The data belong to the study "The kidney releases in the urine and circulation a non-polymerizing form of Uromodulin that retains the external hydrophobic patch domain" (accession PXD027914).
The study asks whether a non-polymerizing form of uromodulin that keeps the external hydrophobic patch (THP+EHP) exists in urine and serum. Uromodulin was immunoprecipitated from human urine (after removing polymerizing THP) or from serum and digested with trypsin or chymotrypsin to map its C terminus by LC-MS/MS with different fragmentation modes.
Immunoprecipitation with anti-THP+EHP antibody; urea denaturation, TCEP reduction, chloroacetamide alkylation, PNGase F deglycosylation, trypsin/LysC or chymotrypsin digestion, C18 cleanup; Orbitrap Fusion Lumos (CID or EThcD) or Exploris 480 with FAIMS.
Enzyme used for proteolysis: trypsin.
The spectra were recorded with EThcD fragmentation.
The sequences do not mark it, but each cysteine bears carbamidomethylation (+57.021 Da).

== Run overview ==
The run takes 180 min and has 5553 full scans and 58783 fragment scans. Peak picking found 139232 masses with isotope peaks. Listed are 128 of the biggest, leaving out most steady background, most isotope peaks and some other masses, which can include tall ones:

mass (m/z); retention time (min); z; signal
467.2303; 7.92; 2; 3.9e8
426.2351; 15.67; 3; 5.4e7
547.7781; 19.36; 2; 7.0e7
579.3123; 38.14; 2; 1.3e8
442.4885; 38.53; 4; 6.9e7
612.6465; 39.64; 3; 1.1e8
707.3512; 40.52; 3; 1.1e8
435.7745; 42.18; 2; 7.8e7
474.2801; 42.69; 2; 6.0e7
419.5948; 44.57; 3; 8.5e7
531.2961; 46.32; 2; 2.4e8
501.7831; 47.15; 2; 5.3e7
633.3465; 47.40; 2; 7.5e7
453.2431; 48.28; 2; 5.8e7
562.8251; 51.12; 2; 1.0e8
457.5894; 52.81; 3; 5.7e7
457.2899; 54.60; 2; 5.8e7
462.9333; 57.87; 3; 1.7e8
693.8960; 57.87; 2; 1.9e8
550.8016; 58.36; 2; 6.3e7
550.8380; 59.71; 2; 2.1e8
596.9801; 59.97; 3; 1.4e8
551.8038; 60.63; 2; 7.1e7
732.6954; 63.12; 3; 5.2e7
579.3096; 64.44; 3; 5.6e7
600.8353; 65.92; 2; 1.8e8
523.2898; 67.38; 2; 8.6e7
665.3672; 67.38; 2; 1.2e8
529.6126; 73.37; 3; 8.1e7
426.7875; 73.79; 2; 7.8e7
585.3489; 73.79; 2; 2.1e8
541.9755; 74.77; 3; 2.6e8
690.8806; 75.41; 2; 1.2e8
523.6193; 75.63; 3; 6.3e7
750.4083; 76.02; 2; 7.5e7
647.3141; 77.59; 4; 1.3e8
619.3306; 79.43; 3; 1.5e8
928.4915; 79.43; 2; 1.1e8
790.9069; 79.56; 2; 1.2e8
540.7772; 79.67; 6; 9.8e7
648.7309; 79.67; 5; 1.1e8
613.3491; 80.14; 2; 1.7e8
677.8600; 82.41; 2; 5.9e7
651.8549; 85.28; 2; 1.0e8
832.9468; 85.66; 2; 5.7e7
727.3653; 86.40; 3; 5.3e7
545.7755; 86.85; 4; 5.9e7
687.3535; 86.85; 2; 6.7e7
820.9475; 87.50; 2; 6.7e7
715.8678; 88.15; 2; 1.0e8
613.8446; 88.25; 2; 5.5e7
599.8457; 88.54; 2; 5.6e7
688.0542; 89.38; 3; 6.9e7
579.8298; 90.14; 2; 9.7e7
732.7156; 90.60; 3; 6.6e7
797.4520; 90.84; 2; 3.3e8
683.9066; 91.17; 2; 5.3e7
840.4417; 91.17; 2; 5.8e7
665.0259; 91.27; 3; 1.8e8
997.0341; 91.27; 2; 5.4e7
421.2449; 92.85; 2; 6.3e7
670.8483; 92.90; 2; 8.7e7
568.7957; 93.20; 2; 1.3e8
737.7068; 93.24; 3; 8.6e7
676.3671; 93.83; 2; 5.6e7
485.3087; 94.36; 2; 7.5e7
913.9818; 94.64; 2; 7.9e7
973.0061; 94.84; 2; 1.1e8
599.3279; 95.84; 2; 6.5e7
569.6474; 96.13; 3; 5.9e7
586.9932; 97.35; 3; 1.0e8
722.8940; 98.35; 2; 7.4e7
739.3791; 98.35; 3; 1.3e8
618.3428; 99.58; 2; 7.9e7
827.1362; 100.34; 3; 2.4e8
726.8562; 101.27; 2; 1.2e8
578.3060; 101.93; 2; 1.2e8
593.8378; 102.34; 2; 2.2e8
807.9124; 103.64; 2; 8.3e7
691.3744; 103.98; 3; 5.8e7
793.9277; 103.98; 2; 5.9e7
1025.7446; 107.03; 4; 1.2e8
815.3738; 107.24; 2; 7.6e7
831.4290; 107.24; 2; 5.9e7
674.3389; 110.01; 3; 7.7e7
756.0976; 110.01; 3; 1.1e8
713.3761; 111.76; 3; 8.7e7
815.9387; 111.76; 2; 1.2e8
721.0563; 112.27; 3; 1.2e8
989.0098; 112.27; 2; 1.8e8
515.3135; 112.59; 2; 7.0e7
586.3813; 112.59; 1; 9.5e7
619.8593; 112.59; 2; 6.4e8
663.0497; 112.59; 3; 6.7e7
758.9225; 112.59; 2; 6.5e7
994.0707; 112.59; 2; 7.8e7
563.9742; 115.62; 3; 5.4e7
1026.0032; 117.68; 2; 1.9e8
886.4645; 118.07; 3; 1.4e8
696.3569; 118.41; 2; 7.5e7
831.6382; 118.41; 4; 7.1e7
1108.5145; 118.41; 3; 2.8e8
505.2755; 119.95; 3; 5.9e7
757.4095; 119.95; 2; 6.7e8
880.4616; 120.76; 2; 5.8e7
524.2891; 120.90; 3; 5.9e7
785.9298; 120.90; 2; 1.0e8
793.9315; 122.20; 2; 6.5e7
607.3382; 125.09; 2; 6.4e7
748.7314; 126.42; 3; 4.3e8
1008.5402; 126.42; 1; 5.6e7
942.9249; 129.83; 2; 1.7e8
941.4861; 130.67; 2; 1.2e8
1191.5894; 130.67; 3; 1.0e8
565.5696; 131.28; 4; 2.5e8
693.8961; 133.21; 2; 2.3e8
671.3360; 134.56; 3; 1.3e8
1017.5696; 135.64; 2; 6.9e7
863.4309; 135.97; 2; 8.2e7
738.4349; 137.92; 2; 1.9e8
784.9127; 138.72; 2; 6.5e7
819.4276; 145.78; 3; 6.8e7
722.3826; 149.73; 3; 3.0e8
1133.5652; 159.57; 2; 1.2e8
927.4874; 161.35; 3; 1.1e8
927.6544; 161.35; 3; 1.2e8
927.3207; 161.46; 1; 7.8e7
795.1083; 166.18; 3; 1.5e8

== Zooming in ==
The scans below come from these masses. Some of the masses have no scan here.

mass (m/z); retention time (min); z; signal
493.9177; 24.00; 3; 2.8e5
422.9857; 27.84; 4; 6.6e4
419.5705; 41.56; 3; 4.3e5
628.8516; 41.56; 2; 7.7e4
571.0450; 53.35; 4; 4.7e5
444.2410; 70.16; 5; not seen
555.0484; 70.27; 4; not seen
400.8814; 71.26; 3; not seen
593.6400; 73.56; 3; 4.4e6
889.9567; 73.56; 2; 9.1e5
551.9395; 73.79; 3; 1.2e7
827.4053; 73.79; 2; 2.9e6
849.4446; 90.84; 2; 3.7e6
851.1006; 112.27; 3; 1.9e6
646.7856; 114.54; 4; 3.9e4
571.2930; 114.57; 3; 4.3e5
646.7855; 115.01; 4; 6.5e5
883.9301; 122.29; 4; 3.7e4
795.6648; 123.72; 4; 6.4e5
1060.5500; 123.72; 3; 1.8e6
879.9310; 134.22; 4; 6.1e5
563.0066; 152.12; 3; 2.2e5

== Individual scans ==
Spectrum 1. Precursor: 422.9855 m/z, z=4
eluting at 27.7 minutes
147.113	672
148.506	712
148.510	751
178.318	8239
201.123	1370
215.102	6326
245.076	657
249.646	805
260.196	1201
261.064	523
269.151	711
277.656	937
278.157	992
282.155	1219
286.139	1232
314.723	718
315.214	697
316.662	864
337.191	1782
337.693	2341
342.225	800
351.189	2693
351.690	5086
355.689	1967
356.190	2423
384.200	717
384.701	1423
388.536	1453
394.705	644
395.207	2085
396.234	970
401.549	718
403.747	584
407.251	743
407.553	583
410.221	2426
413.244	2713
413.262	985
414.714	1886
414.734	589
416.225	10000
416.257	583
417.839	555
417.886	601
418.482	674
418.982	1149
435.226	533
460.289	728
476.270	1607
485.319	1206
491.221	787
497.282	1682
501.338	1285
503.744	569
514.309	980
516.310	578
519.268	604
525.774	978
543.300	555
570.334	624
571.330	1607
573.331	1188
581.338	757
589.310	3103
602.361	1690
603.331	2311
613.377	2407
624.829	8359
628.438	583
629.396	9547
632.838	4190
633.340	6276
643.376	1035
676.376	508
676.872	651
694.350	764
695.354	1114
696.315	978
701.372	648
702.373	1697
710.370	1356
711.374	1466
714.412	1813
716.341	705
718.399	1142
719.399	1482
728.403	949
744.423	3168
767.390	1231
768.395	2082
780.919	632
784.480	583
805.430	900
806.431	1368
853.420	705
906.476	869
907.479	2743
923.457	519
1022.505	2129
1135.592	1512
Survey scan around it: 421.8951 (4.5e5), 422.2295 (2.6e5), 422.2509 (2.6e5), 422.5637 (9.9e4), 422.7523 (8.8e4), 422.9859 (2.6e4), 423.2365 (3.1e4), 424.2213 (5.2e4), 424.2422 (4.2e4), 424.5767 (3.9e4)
Sequence: unknown

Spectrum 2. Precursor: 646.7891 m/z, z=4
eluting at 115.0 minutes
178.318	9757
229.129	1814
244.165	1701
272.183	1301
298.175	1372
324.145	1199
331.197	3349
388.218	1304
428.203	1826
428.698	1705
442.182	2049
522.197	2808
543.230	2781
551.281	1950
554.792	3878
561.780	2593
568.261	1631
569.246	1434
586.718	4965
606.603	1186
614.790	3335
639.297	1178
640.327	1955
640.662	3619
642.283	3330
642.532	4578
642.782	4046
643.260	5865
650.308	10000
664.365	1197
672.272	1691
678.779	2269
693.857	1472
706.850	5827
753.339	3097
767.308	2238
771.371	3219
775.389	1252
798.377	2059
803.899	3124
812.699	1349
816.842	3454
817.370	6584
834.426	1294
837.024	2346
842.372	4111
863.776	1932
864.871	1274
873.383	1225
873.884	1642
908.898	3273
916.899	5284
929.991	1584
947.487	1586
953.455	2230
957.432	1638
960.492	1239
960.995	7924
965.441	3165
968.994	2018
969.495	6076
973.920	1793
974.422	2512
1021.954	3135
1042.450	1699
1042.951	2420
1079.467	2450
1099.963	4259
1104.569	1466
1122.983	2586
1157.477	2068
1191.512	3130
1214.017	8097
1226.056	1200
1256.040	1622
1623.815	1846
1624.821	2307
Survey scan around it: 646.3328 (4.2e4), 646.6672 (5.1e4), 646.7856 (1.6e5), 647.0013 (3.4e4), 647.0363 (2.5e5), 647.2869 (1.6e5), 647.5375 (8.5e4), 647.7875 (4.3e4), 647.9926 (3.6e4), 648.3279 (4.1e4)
Sequence: WHSDELDCEIACVISNHDDLR 90%
Annotation: y11²⁺ (650.31) | c20²⁺ (1214.02) | b10²⁺ (643.26) | y12²⁺ (706.85) | c15²⁺ (916.90) | b9²⁺ (586.72) | parent-NH3⁴⁺ (642.53) | c18²⁺ (1099.96) | parent-NH3⁴⁺ iso1 (642.78) | c13²⁺ (816.84) | y10²⁺ (614.79) | parent-H2O⁴⁺ (642.28) | y15²⁺ (908.90) | y13²⁺ (771.37) | y16²⁺ (965.44) | z17²⁺ (1021.95) | z20²⁺ (1191.51) | z6 (753.34) | b8²⁺ (522.20) | c4 (543.23) | z19²⁺ (1122.98) | c16²⁺ iso1 (974.42) | z18²⁺ (1079.47) | c17²⁺ iso1 (1042.95) | b11²⁺ (678.78) | c12²⁺ (767.31) | z8 (953.46) | c19²⁺ (1157.48) | b7²⁺ (442.18) | c3 (428.20) | c16²⁺ (973.92) | y7²⁺ (428.70) | c17²⁺ (1042.45) | c5 (672.27) | c14²⁺ iso1 (873.88) | z16²⁺ (957.43) | z3+H (388.22) | z2 (272.18) | b14²⁺ (864.87) | c14²⁺ (873.38) | b2 (324.15) | z5 (639.30)

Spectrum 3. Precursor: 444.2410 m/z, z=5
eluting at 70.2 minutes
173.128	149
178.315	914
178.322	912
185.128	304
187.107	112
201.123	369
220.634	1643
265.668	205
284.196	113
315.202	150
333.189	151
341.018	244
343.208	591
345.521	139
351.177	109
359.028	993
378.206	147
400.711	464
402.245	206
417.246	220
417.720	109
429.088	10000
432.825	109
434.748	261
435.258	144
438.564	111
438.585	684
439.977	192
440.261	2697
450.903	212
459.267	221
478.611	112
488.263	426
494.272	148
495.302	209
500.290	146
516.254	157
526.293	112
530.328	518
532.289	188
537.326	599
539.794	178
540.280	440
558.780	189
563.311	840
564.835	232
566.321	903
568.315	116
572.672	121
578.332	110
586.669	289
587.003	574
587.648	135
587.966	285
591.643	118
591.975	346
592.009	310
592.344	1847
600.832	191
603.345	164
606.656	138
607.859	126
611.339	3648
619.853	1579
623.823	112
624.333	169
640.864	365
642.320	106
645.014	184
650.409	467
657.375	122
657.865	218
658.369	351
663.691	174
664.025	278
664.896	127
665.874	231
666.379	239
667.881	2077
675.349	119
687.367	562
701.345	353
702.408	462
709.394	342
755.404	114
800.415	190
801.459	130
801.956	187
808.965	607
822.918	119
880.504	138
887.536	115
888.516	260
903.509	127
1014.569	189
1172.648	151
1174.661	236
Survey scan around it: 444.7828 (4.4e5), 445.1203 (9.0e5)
Sequence: LDRGEAILSLDLSGHSLHQR 90%
Annotation: c19³⁺ (687.37) | y13³⁺ (488.26) | a2 (201.12) | y18³⁺ iso1 (664.03) | b8²⁺ (434.75) | c4 (459.27) | c3 (402.25) | c11²⁺ (600.83) | c15³⁺ (532.29) | y18³⁺ (663.69) | z5 (624.33) | b7²⁺ (378.21) | y9³⁺ (345.52) | c12²⁺ (657.38) | y12²⁺ (675.35) | b7 (755.40) | z11²⁺ (623.82) | b10-NH3²⁺ (526.29) | y7²⁺ (417.72) | b6 (642.32)

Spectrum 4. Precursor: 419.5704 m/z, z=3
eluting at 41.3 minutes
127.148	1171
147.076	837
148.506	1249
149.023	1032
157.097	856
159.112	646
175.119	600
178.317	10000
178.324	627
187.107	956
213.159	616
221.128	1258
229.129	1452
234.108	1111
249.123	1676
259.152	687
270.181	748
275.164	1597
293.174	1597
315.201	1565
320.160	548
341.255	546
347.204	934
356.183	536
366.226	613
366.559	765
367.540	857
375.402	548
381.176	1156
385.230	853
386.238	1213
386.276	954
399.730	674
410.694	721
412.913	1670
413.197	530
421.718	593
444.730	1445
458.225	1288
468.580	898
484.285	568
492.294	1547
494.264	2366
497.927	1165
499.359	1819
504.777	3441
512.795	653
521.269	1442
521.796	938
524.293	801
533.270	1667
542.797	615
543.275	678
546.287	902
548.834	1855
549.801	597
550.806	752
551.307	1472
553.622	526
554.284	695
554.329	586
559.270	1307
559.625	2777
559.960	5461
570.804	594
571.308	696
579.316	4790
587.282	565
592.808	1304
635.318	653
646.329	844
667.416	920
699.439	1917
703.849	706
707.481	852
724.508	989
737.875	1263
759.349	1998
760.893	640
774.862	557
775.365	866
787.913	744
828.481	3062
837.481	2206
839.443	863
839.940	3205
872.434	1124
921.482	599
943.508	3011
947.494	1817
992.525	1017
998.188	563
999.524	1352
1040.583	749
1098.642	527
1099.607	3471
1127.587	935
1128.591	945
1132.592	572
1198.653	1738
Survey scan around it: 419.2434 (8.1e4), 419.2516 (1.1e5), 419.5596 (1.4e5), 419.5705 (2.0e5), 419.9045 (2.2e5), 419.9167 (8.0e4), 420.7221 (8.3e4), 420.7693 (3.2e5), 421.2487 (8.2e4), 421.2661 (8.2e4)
Sequence: VGLVLEAEDRR 99%
Annotation: y10²⁺ (579.32) | c10 (1099.61) | c8 (828.48) | c9 (943.51) | y8²⁺ (494.26) | z6 (759.35) | c7 (699.44) | c5 (499.36) | z2 (315.20) | y7²⁺ (444.73) | z4 (559.27) | z7 (872.43) | c4 (386.28) | y6 (775.37) | y9³⁺ (367.54) | b2 (157.10) | y5 (646.33) | y9²⁺ (550.81) | b3 (270.18) | z10²⁺ (571.31) | z9²⁺ (542.80) | y1 (175.12) | y10-NH3²⁺ (570.80)

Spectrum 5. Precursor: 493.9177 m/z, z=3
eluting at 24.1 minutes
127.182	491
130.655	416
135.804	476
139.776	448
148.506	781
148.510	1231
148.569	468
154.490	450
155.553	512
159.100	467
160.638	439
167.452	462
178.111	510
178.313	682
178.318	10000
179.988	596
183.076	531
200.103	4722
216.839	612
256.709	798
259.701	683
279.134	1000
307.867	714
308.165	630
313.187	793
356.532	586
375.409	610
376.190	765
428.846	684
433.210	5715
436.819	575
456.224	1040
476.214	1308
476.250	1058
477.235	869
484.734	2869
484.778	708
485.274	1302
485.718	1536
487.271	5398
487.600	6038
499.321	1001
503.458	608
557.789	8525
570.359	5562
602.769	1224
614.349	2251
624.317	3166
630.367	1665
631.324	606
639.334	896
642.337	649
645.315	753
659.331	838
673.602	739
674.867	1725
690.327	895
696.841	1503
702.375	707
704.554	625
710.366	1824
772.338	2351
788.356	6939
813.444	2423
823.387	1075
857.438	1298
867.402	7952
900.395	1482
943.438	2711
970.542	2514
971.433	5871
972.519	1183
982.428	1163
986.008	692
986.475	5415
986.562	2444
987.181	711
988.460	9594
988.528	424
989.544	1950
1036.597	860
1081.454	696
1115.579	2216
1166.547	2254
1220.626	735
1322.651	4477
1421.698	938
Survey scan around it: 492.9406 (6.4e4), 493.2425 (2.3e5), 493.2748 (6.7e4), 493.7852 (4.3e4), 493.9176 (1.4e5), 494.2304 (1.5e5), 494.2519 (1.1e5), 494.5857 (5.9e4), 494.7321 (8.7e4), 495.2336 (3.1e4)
Sequence: AMFKEDQDAIRR 99%
Annotation: z9²⁺ (557.79) | c7 (867.40) | z8 (986.48) | c11 (1322.65) | c5 (624.32) | c10 (1166.55) | z5 (614.35) | z9+H (1115.58) | y5 (630.37) | z11²⁺ (696.84) | z7 (857.44) | c8 (982.43) | z4 (499.32) | y10²⁺ (639.33) | z10²⁺ (631.32) | z1 (159.10)

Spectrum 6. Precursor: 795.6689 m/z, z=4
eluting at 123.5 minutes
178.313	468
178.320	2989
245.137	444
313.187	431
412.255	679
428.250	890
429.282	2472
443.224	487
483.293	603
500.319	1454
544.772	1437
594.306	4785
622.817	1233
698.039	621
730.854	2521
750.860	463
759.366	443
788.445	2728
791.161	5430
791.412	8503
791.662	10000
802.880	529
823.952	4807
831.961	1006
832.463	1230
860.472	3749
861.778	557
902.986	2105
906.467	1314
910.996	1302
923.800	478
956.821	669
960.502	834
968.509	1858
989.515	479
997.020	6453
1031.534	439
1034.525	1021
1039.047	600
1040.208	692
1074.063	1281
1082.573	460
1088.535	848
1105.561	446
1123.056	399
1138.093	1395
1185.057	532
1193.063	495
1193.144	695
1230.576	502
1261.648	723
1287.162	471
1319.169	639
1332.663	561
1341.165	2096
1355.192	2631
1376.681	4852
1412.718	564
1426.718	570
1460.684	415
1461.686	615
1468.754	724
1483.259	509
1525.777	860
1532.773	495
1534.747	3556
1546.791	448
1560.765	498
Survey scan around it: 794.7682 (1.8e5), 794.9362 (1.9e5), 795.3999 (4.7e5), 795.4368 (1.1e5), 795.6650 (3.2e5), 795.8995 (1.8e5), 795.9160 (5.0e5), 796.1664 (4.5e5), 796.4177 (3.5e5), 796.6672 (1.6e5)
Sequence: AQIVADYQQAVGDTGSPEVQVALLTHNINK 90%
Annotation: parent-NH3⁴⁺ iso1 (791.66) | parent-NH3⁴⁺ (791.41) | y19²⁺ (997.02) | parent-H2O⁴⁺ (791.16) | c13 (1376.68) | z15²⁺ (823.95) | y16²⁺ (860.47) | c15 (1534.75) | y14²⁺ (788.45) | c26²⁺ (1355.19) | c4 (429.28) | z17²⁺ (902.99) | z25²⁺ (1341.17) | y18²⁺ (968.51) | c5 (500.32) | z22²⁺ (1138.09) | c8 (906.47) | y17²⁺ (911.00) | z21²⁺ (1074.06) | y15²⁺ iso1 (832.46) | c9 (1034.53) | y15²⁺ (831.96) | c29²⁺ (1525.78) | b10 (1088.54) | z18²⁺ (960.50) | c28²⁺ (1468.75) | c12 (1261.65) | b4 (412.26) | y20³⁺ (698.04) | b5 (483.29) | z29²⁺ (1546.79) | c10 (1105.56) | z2 (245.14) | z29³⁺ (1031.53) | b3 (313.19)

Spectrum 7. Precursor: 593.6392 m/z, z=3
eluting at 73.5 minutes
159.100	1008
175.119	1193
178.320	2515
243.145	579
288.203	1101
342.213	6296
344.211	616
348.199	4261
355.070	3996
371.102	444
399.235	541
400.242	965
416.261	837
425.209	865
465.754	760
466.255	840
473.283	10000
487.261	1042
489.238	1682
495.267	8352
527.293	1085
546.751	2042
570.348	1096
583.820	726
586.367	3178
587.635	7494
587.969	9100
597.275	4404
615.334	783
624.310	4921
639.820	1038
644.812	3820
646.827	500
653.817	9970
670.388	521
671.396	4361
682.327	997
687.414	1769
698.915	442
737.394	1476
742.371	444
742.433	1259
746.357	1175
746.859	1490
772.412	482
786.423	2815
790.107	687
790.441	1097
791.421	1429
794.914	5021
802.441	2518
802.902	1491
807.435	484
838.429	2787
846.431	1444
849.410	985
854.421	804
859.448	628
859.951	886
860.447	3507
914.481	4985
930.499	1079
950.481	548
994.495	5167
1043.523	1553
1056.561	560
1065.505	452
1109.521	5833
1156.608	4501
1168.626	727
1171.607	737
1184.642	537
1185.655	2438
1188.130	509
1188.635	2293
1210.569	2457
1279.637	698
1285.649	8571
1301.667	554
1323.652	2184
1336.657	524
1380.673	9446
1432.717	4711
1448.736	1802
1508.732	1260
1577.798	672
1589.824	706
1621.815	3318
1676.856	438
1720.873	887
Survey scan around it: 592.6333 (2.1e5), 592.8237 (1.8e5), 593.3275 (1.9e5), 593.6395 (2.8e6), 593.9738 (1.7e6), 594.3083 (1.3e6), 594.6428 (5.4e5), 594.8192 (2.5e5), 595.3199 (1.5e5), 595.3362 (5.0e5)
Sequence: SSRFELEQDTLGQIR 99%
Annotation: y4 (473.28) | b11²⁺ (653.82) | c12 (1380.67) | parent-NH3³⁺ (587.97) | z11 (1285.65) | c4 (495.27) | parent-H2O³⁺ (587.64) | c9 (1109.52) | c8 (994.50) | z13²⁺ (794.91) | z8 (914.48) | c5 (624.31) | z12 (1432.72) | z10 (1156.61) | b10²⁺ (597.28) | z6 (671.40) | c3 (348.20) | b11-H2O²⁺ (644.81) | c14 (1621.82) | y5 (586.37) | z7 (786.42) | z14²⁺ (838.43) | y7 (802.44) | c10 (1210.57) | c11 (1323.65) | b9²⁺ (546.75) | y12 (1448.74) | y6 (687.41) | b8²⁺ (489.24) | z9 (1043.52) | b14²⁺ (802.90) | b13²⁺ iso1 (746.86) | c6 (737.39) | y14²⁺ (846.43) | c13 (1508.73) | y1 (175.12) | b13²⁺ (746.36) | y2 (288.20) | z5 (570.35) | y8 (930.50) | z1 (159.10) | b12²⁺ (682.33) | b7 (849.41) | z3 (400.24) | b7²⁺ (425.21) | y8²⁺ iso1 (466.26) | y3 (416.26) | y8²⁺ (465.75) | z13+H (1589.82) | y6²⁺ (344.21) | y11 (1301.67) | y3-NH3 (399.24) | y6-NH3 (670.39) | z14+H (1676.86)

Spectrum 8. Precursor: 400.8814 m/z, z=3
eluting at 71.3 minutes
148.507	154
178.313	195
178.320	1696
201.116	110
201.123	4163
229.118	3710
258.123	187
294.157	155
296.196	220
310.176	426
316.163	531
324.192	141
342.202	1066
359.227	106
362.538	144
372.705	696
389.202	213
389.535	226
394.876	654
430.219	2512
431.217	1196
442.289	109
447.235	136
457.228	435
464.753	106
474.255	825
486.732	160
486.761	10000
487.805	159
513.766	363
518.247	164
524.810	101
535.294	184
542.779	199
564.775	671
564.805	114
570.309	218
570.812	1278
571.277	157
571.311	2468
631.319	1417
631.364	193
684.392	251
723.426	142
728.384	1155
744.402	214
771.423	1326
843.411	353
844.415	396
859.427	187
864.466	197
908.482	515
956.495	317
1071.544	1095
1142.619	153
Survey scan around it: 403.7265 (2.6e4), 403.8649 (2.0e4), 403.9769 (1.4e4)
Sequence: DLLDIPSHYK 99%
Annotation: y8²⁺ (486.76) | a2 (201.12) | b2 (229.12) | y7²⁺ (430.22) | y5 (631.32) | c7 (771.42) | z3 (431.22) | z6 (728.38) | c9 (1071.54) | b3 (342.20) | c4 (474.26) | y6²⁺ (372.71) | parent-H2O³⁺ (394.88) | y5²⁺ (316.16) | c8 (908.48) | b4 (457.23) | y2 (310.18) | z7+H (844.42) | z7 (843.41) | z8 (956.50) | c6 (684.39) | b5 (570.31) | y6 (744.40) | y7 (859.43) | z9²⁺ (535.29) | z4 (518.25) | z2 (294.16) | y9³⁺ (362.54) | b3-H2O (324.19) | y3 (447.24) | c3 (359.23)

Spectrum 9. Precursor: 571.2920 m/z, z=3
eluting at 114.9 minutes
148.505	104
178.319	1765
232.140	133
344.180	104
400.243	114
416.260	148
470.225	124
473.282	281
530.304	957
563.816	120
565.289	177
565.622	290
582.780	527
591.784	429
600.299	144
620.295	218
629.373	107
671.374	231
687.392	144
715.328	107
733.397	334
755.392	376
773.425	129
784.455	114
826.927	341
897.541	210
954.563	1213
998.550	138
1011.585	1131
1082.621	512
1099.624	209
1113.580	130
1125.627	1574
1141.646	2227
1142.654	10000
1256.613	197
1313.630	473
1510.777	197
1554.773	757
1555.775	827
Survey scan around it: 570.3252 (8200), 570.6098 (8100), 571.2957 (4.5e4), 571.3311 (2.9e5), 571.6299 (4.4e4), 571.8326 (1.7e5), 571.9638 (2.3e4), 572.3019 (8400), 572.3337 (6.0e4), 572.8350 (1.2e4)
Sequence: ADDPALDAVAGSVGGALGR 99%
Annotation: y6 (530.30) | c18 iso1 (1555.78) | c18 (1554.77) | c15 (1313.63) | z17²⁺ (755.39) | parent-NH3³⁺ (565.62) | y5 (473.28) | c14 (1256.61) | z17+H (1510.78) | parent-H2O³⁺ (565.29) | y4 (416.26) | c6 (600.30) | z12 (998.55) | y2 (232.14) | z13 (1113.58) | y9 (773.43) | z4 (400.24) | y7 (629.37) | c7 (715.33)

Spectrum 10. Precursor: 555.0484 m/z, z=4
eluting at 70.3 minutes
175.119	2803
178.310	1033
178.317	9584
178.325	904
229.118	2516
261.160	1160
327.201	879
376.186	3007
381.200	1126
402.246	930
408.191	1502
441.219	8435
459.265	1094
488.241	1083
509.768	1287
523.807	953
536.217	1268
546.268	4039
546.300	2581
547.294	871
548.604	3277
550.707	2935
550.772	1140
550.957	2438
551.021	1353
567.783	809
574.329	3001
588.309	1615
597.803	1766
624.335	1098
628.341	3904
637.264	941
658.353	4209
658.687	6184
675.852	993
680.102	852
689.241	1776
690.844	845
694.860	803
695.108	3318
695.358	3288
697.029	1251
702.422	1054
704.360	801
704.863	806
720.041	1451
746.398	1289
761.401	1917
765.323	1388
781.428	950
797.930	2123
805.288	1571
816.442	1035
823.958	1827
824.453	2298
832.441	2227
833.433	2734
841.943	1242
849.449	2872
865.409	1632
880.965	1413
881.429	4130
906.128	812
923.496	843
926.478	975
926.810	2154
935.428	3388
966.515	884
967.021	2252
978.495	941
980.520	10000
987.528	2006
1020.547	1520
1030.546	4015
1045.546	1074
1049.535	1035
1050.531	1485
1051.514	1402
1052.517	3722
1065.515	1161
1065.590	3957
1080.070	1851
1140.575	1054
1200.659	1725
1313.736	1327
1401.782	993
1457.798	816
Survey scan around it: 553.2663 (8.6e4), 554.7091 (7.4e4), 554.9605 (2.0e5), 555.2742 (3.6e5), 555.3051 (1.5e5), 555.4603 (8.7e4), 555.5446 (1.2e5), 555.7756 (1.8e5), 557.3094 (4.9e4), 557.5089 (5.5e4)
Same neutral mass as scan 3, in a different charge state and at about the same time. Shared peaks include that scan's c3, c4 and z5.
Sequence: LDRGEAILSLDLSGHSLHQR 99%
Annotation: z18³⁺ iso1 (658.69) | z18³⁺ (658.35) | c19²⁺ (1030.55) | y1 (175.12) | b2 (229.12) | y15²⁺ iso1 (824.45) | c15²⁺ (797.93) | y15²⁺ (823.96) | c11 (1200.66) | c5 (588.31) | b17-NH3²⁺ (880.97) | c12 (1313.74) | z9²⁺ (509.77) | z6²⁺ (381.20) | z5 (624.34) | c4 (459.27) | c3 (402.25) | c18²⁺ (966.52) | c14 (1457.80)

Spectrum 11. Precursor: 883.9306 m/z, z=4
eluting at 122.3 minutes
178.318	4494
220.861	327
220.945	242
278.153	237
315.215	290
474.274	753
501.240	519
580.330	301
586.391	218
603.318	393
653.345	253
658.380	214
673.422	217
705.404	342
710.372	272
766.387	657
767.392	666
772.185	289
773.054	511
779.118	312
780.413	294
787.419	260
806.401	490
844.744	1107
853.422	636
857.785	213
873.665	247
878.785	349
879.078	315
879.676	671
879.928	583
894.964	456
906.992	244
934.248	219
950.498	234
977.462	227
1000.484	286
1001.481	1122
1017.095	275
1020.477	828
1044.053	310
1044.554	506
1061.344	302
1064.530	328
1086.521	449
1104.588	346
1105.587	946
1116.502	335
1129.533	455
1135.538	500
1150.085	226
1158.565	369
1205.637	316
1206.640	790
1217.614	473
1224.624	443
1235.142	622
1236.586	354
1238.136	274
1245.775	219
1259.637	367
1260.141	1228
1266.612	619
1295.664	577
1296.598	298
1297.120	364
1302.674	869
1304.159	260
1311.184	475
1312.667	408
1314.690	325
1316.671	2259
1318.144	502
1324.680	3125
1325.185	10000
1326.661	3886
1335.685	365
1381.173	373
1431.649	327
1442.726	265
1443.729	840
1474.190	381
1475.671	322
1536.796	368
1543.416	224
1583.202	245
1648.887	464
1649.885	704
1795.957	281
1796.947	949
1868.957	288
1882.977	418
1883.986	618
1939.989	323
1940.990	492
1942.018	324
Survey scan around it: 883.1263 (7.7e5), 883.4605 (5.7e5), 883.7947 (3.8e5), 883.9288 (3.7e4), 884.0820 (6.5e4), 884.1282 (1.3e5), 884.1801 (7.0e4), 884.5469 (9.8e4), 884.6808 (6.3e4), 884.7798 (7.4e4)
Sequence: IIKDVSEM(+15.99)DKVQPGDVLVSDMTDPDWEPVMK 98%
Annotation: y8 (1001.48) | b23³⁺ (844.74) | b27³⁺ (1020.48) | y4 (474.27) | parent-NH3⁴⁺ (879.68) | b23²⁺ (1266.61) | b17 (1883.99) | parent-NH3⁴⁺ iso1 (879.93) | y8²⁺ (501.24) | c19²⁺ iso1 (1044.55) | b22³⁺ (806.40) | c22²⁺ (1217.61) | b30³⁺ (1129.53) | y5 (603.32) | c26²⁺ (1474.19) | c25²⁺ (1381.17) | b21²⁺ (1158.57) | y9 (1116.50) | c9 (1064.53) | c19²⁺ (1044.05) | c12²⁺ (710.37) | c14²⁺ (787.42) | y2 (278.15) | b26³⁺ (977.46) | c5 (586.39) | c6 (673.42)

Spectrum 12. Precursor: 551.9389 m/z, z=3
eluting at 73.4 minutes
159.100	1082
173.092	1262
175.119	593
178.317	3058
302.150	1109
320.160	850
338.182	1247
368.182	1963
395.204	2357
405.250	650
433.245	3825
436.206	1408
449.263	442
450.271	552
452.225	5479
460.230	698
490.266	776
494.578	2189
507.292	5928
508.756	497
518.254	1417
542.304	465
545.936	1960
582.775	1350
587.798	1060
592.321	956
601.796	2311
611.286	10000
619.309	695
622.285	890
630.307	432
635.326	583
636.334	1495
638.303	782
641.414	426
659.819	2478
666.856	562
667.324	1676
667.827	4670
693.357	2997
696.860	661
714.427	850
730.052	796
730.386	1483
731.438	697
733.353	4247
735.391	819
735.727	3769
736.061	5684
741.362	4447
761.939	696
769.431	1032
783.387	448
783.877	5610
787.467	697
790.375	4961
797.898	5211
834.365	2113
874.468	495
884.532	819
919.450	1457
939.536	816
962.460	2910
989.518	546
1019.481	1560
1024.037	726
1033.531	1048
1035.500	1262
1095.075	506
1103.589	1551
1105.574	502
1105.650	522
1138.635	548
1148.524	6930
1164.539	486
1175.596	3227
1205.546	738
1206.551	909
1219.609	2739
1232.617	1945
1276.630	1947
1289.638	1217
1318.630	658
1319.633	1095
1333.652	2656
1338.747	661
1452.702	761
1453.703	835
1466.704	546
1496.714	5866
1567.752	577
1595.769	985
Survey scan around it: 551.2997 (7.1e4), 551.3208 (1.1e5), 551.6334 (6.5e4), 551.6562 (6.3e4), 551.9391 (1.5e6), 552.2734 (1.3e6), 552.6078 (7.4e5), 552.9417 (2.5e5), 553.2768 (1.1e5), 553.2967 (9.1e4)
Sequence: ATFLGEGKDPWGGYR 99%
Annotation: y11²⁺ (611.29) | z10 (1148.52) | c5 (507.29) | c14 (1496.71) | z14²⁺ (783.88) | y4 (452.23) | y12²⁺ (667.83) | y13²⁺ (741.36) | z13²⁺ (733.35) | b4 (433.25) | c7 (693.36) | z8 (962.46) | c11 (1219.61) | c13 (1333.65) | z12²⁺ (659.82) | y3 (395.20) | b11²⁺ (601.80) | y13³⁺ (494.58) | z7 (834.37) | y6²⁺ (368.18) | parent-H2O³⁺ (545.94) | c12 (1276.63) | c13²⁺ (667.32) | z9 (1019.48) | c6 (636.33) | b9 (919.45) | y9²⁺ (518.25) | z4 (436.21) | y10²⁺ (582.78) | b2 (173.09) | y9 (1035.50) | y2 (338.18) | b3-H2O (302.15) | z12+H (1319.63) | z1 (159.10) | c10 (1033.53) | z11+H (1206.55) | z5 (622.29) | b3 (320.16) | y5 (638.30) | b5 (490.27) | z11 (1205.55) | b9²⁺ (460.23) | b6 (619.31) | z12 (1318.63) | a4 (405.25) | y1 (175.12) | c6-H (635.33) | z14+H (1567.75) | c4 (450.27) | z13+H (1466.70) | b10²⁺ (508.76) | y10 (1164.54) | c4-H (449.26) | b12²⁺ (630.31)

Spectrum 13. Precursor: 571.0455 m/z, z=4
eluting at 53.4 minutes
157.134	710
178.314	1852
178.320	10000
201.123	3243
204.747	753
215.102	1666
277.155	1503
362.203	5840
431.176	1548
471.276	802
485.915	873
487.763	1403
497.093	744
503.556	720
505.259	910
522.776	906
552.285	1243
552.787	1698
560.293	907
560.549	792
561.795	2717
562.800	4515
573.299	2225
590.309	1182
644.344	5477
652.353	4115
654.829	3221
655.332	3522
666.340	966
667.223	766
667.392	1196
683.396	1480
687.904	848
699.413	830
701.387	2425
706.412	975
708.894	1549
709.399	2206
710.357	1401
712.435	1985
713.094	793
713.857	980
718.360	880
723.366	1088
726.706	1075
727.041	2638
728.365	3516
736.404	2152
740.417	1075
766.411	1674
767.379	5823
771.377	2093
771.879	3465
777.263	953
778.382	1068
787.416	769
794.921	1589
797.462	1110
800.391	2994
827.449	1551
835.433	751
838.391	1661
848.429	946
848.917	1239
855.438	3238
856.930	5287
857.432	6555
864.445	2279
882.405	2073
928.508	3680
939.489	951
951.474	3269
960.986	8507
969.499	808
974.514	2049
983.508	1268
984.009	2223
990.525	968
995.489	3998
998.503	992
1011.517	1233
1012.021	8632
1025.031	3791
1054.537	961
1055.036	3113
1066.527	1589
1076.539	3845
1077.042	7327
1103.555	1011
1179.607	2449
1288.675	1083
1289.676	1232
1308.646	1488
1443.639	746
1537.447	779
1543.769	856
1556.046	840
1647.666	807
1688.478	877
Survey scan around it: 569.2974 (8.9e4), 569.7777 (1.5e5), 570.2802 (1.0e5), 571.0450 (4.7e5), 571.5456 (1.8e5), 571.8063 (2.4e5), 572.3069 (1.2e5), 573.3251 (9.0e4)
Sequence: SEKNPHGDIAIEFSGLRPGEK 99%
Annotation: c19²⁺ (1012.02) | z18²⁺ (960.99) | c20²⁺ iso1 (1077.04) | c16²⁺ iso1 (857.43) | c3 (362.20) | c7 (767.38) | z12²⁺ (644.34) | c16²⁺ (856.93) | y12²⁺ (652.35) | c9 (995.49) | c20²⁺ (1076.54) | z19²⁺ (1025.03) | c12²⁺ iso1 (655.33) | c13²⁺ (728.37) | c14²⁺ (771.88) | z16²⁺ (855.44) | c12²⁺ (654.83) | c15²⁺ (800.39) | z20³⁺ iso1 (727.04) | c11 (1179.61) | c5 (573.30) | c18²⁺ iso1 (984.01) | y13²⁺ iso1 (709.40) | c8 (882.41) | z9 (974.51) | z10²⁺ iso1 (552.79) | y14²⁺ (766.41) | y15²⁺ (794.92) | c10 (1066.53) | z8 (827.45) | y13²⁺ (708.89) | c12 (1308.65) | z6 (683.40) | z9²⁺ (487.76) | c6 (710.36) | c18²⁺ (983.51) | z10²⁺ (552.29) | c11²⁺ (590.31) | z20³⁺ (726.71) | z7 (740.42) | z10 (1103.56) | y10²⁺ (560.29) | c13³⁺ (485.92) | y6 (699.41)

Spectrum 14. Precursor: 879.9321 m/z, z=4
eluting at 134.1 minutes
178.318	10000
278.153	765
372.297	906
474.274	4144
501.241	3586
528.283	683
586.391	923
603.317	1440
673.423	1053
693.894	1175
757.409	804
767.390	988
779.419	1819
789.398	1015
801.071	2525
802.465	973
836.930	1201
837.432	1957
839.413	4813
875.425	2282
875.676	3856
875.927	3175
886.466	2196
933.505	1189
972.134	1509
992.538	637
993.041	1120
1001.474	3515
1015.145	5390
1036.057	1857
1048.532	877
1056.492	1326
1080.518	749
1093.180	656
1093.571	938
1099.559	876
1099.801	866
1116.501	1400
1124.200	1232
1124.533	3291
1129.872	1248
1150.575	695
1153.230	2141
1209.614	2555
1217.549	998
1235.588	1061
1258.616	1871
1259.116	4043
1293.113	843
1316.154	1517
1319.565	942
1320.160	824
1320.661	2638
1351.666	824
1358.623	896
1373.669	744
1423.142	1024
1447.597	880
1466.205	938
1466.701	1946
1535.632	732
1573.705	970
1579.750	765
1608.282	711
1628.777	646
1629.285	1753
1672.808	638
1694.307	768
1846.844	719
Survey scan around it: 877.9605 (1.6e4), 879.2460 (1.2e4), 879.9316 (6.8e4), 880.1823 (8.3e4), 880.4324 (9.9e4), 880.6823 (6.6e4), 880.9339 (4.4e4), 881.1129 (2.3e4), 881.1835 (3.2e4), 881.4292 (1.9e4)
Relative to scan 11, this peptide measures about 15.99 Da lighter. Shared peaks include that scan's c5, c6, y2, y4, y5, y8, y8²⁺ and y9. Shifted by that mass, divided by the ion's charge: scan 11's b21²⁺ to 1150.58, b22³⁺ to 801.07, b23²⁺ to 1258.62, b23³⁺ to 839.41, b26³⁺ to 972.13.
Sequence: IIKDVSEMDKVQPGDVLVSDMTDPDWEPVMK 99%
Annotation: b27³⁺ (1015.15) | b23³⁺ (839.41) | y4 (474.27) | b23²⁺ iso1 (1259.12) | parent-NH3⁴⁺ (875.68) | y8²⁺ (501.24) | y8 (1001.47) | b30³⁺ iso1 (1124.53) | parent-NH3⁴⁺ iso1 (875.93) | c22²⁺ (1209.61) | b22³⁺ (801.07) | parent-H2O⁴⁺ (875.43) | c16²⁺ (886.47) | c15²⁺ iso1 (837.43) | c26²⁺ iso1 (1466.70) | b23²⁺ (1258.62) | c19²⁺ (1036.06) | c14²⁺ (779.42) | c29²⁺ iso1 (1629.29) | b26³⁺ (972.13) | y5 (603.32) | y9 (1116.50) | c30³⁺ (1129.87) | b30³⁺ (1124.20) | c15²⁺ (836.93) | c8 (933.51) | c18²⁺ iso1 (993.04) | z22²⁺ (1235.59) | c6 (673.42) | z25²⁺ (1423.14) | y6 (789.40) | y10 (1217.55) | b21³⁺ (767.39) | c7 (802.47) | z28²⁺ (1573.71) | c20²⁺ (1093.57) | c26²⁺ (1466.21) | c5 (586.39) | c3 (372.30) | z24²⁺ (1358.62) | z12 (1447.60) | c9 (1048.53) | z23²⁺ (1293.11) | c30²⁺ (1694.31) | y2 (278.15) | b29³⁺ (1080.52) | z13+H (1535.63) | b21²⁺ (1150.58) | c29²⁺ (1628.78) | c18²⁺ (992.54)

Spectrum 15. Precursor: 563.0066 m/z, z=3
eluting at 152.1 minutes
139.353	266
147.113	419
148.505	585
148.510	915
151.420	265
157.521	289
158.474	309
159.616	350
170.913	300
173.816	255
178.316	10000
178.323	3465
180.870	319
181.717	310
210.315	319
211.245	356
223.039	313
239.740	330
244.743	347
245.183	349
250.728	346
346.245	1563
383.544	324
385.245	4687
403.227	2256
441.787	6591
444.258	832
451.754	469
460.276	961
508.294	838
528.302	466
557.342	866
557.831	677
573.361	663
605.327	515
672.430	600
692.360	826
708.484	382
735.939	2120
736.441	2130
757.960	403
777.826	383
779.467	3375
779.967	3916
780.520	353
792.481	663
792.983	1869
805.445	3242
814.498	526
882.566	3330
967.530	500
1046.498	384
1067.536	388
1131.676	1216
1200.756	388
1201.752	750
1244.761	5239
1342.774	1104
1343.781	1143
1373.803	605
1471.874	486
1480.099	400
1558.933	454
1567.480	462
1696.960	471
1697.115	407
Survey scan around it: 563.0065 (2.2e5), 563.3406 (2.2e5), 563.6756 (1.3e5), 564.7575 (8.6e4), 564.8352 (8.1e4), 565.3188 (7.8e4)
Sequence: SIKDTFLPLVIEALK 99%
Annotation: y8²⁺ (441.79) | c11 (1244.76) | c14²⁺ iso1 (779.97) | c14²⁺ (779.47) | y8 (882.57) | b7 (805.45) | b7²⁺ (403.23) | z13²⁺ iso1 (736.44) | z13²⁺ (735.94) | c3 (346.25) | c10 (1131.68) | z12+H (1343.78) | z12 (1342.77) | y4 (460.28) | z5 (557.34) | b9²⁺ (508.29) | z4 (444.26) | b6 (692.36) | b10²⁺ (557.83) | z14²⁺ (792.48) | y5 (573.36) | c12 (1373.80) | y6 (672.43) | z13+H (1471.87) | b8²⁺ (451.75) | y1 (147.11)

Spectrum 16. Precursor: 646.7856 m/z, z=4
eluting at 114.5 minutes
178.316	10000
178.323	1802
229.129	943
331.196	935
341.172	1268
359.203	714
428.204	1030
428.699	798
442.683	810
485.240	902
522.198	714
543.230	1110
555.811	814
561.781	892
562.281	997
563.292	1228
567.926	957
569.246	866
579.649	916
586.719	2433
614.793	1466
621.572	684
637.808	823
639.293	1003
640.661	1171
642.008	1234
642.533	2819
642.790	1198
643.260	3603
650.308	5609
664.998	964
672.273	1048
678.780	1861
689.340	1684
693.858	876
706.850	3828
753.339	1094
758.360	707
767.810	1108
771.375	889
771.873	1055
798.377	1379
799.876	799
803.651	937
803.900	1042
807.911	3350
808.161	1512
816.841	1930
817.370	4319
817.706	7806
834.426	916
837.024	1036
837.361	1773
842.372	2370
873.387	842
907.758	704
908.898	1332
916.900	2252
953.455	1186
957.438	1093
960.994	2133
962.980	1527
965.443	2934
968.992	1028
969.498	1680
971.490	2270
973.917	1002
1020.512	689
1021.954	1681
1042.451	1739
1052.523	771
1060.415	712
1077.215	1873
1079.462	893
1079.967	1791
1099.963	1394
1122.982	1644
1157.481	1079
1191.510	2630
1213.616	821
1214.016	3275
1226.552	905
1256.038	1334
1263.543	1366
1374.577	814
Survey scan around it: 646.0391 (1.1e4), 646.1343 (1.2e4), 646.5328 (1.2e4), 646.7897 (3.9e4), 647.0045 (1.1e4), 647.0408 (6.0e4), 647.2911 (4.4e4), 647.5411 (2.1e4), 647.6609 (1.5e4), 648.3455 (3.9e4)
Same precursor as scan 2 and at about the same time. Recurring here: that scan's z5, z6, z8, z16²⁺, z17²⁺, z18²⁺, z19²⁺ and z20²⁺.
Sequence: WHSDELDCEIACVISNHDDLR 99%
Annotation: y11²⁺ (650.31) | y12²⁺ (706.85) | b10²⁺ (643.26) | c20²⁺ (1214.02) | y16²⁺ (965.44) | parent-NH3⁴⁺ (642.53) | z20²⁺ (1191.51) | b9²⁺ (586.72) | c15²⁺ (916.90) | c13²⁺ (816.84) | b11²⁺ (678.78) | z18²⁺ iso1 (1079.97) | c17²⁺ (1042.45) | z17²⁺ (1021.95) | z19²⁺ (1122.98) | y10²⁺ (614.79) | c18²⁺ (1099.96) | y15²⁺ (908.90) | c2 (341.17) | parent-NH3⁴⁺ iso1 (642.79) | z8 (953.46) | c4 (543.23) | z6 (753.34) | z16²⁺ (957.44) | c19²⁺ (1157.48) | y13²⁺ iso1 (771.87) | c5 (672.27) | c3 (428.20) | z5 (639.29) | c16²⁺ (973.92) | y14³⁺ (567.93) | y8²⁺ (485.24) | z18²⁺ (1079.46) | y13²⁺ (771.38) | c14²⁺ (873.39) | y7²⁺ (428.70) | z9 (1052.52) | b8²⁺ (522.20) | c8 (1060.42)

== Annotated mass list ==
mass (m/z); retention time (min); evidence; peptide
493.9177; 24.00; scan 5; AMFKEDQDAIRR
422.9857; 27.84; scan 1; unlabelled
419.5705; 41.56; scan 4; VGLVLEAEDRR
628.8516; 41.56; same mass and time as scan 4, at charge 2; VGLVLEAEDRR
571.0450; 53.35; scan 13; SEKNPHGDIAIEFSGLRPGEK
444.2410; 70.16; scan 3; LDRGEAILSLDLSGHSLHQR
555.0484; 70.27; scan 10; LDRGEAILSLDLSGHSLHQR
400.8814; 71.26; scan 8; DLLDIPSHYK
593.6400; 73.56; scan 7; SSRFELEQDTLGQIR
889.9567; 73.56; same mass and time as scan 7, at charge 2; SSRFELEQDTLGQIR
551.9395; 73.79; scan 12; ATFLGEGKDPWGGYR
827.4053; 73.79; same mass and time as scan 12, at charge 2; ATFLGEGKDPWGGYR
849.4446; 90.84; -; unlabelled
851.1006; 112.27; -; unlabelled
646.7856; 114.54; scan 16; WHSDELDCEIACVISNHDDLR
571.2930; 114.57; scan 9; ADDPALDAVAGSVGGALGR
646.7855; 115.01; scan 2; WHSDELDCEIACVISNHDDLR
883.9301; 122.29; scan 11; IIKDVSEM(+15.99)DKVQPGDVLVSDMTDPDWEPVMK
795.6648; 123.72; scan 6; AQIVADYQQAVGDTGSPEVQVALLTHNINK
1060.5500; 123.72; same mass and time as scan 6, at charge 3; AQIVADYQQAVGDTGSPEVQVALLTHNINK
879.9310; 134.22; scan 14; IIKDVSEMDKVQPGDVLVSDMTDPDWEPVMK
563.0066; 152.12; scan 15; SIKDTFLPLVIEALK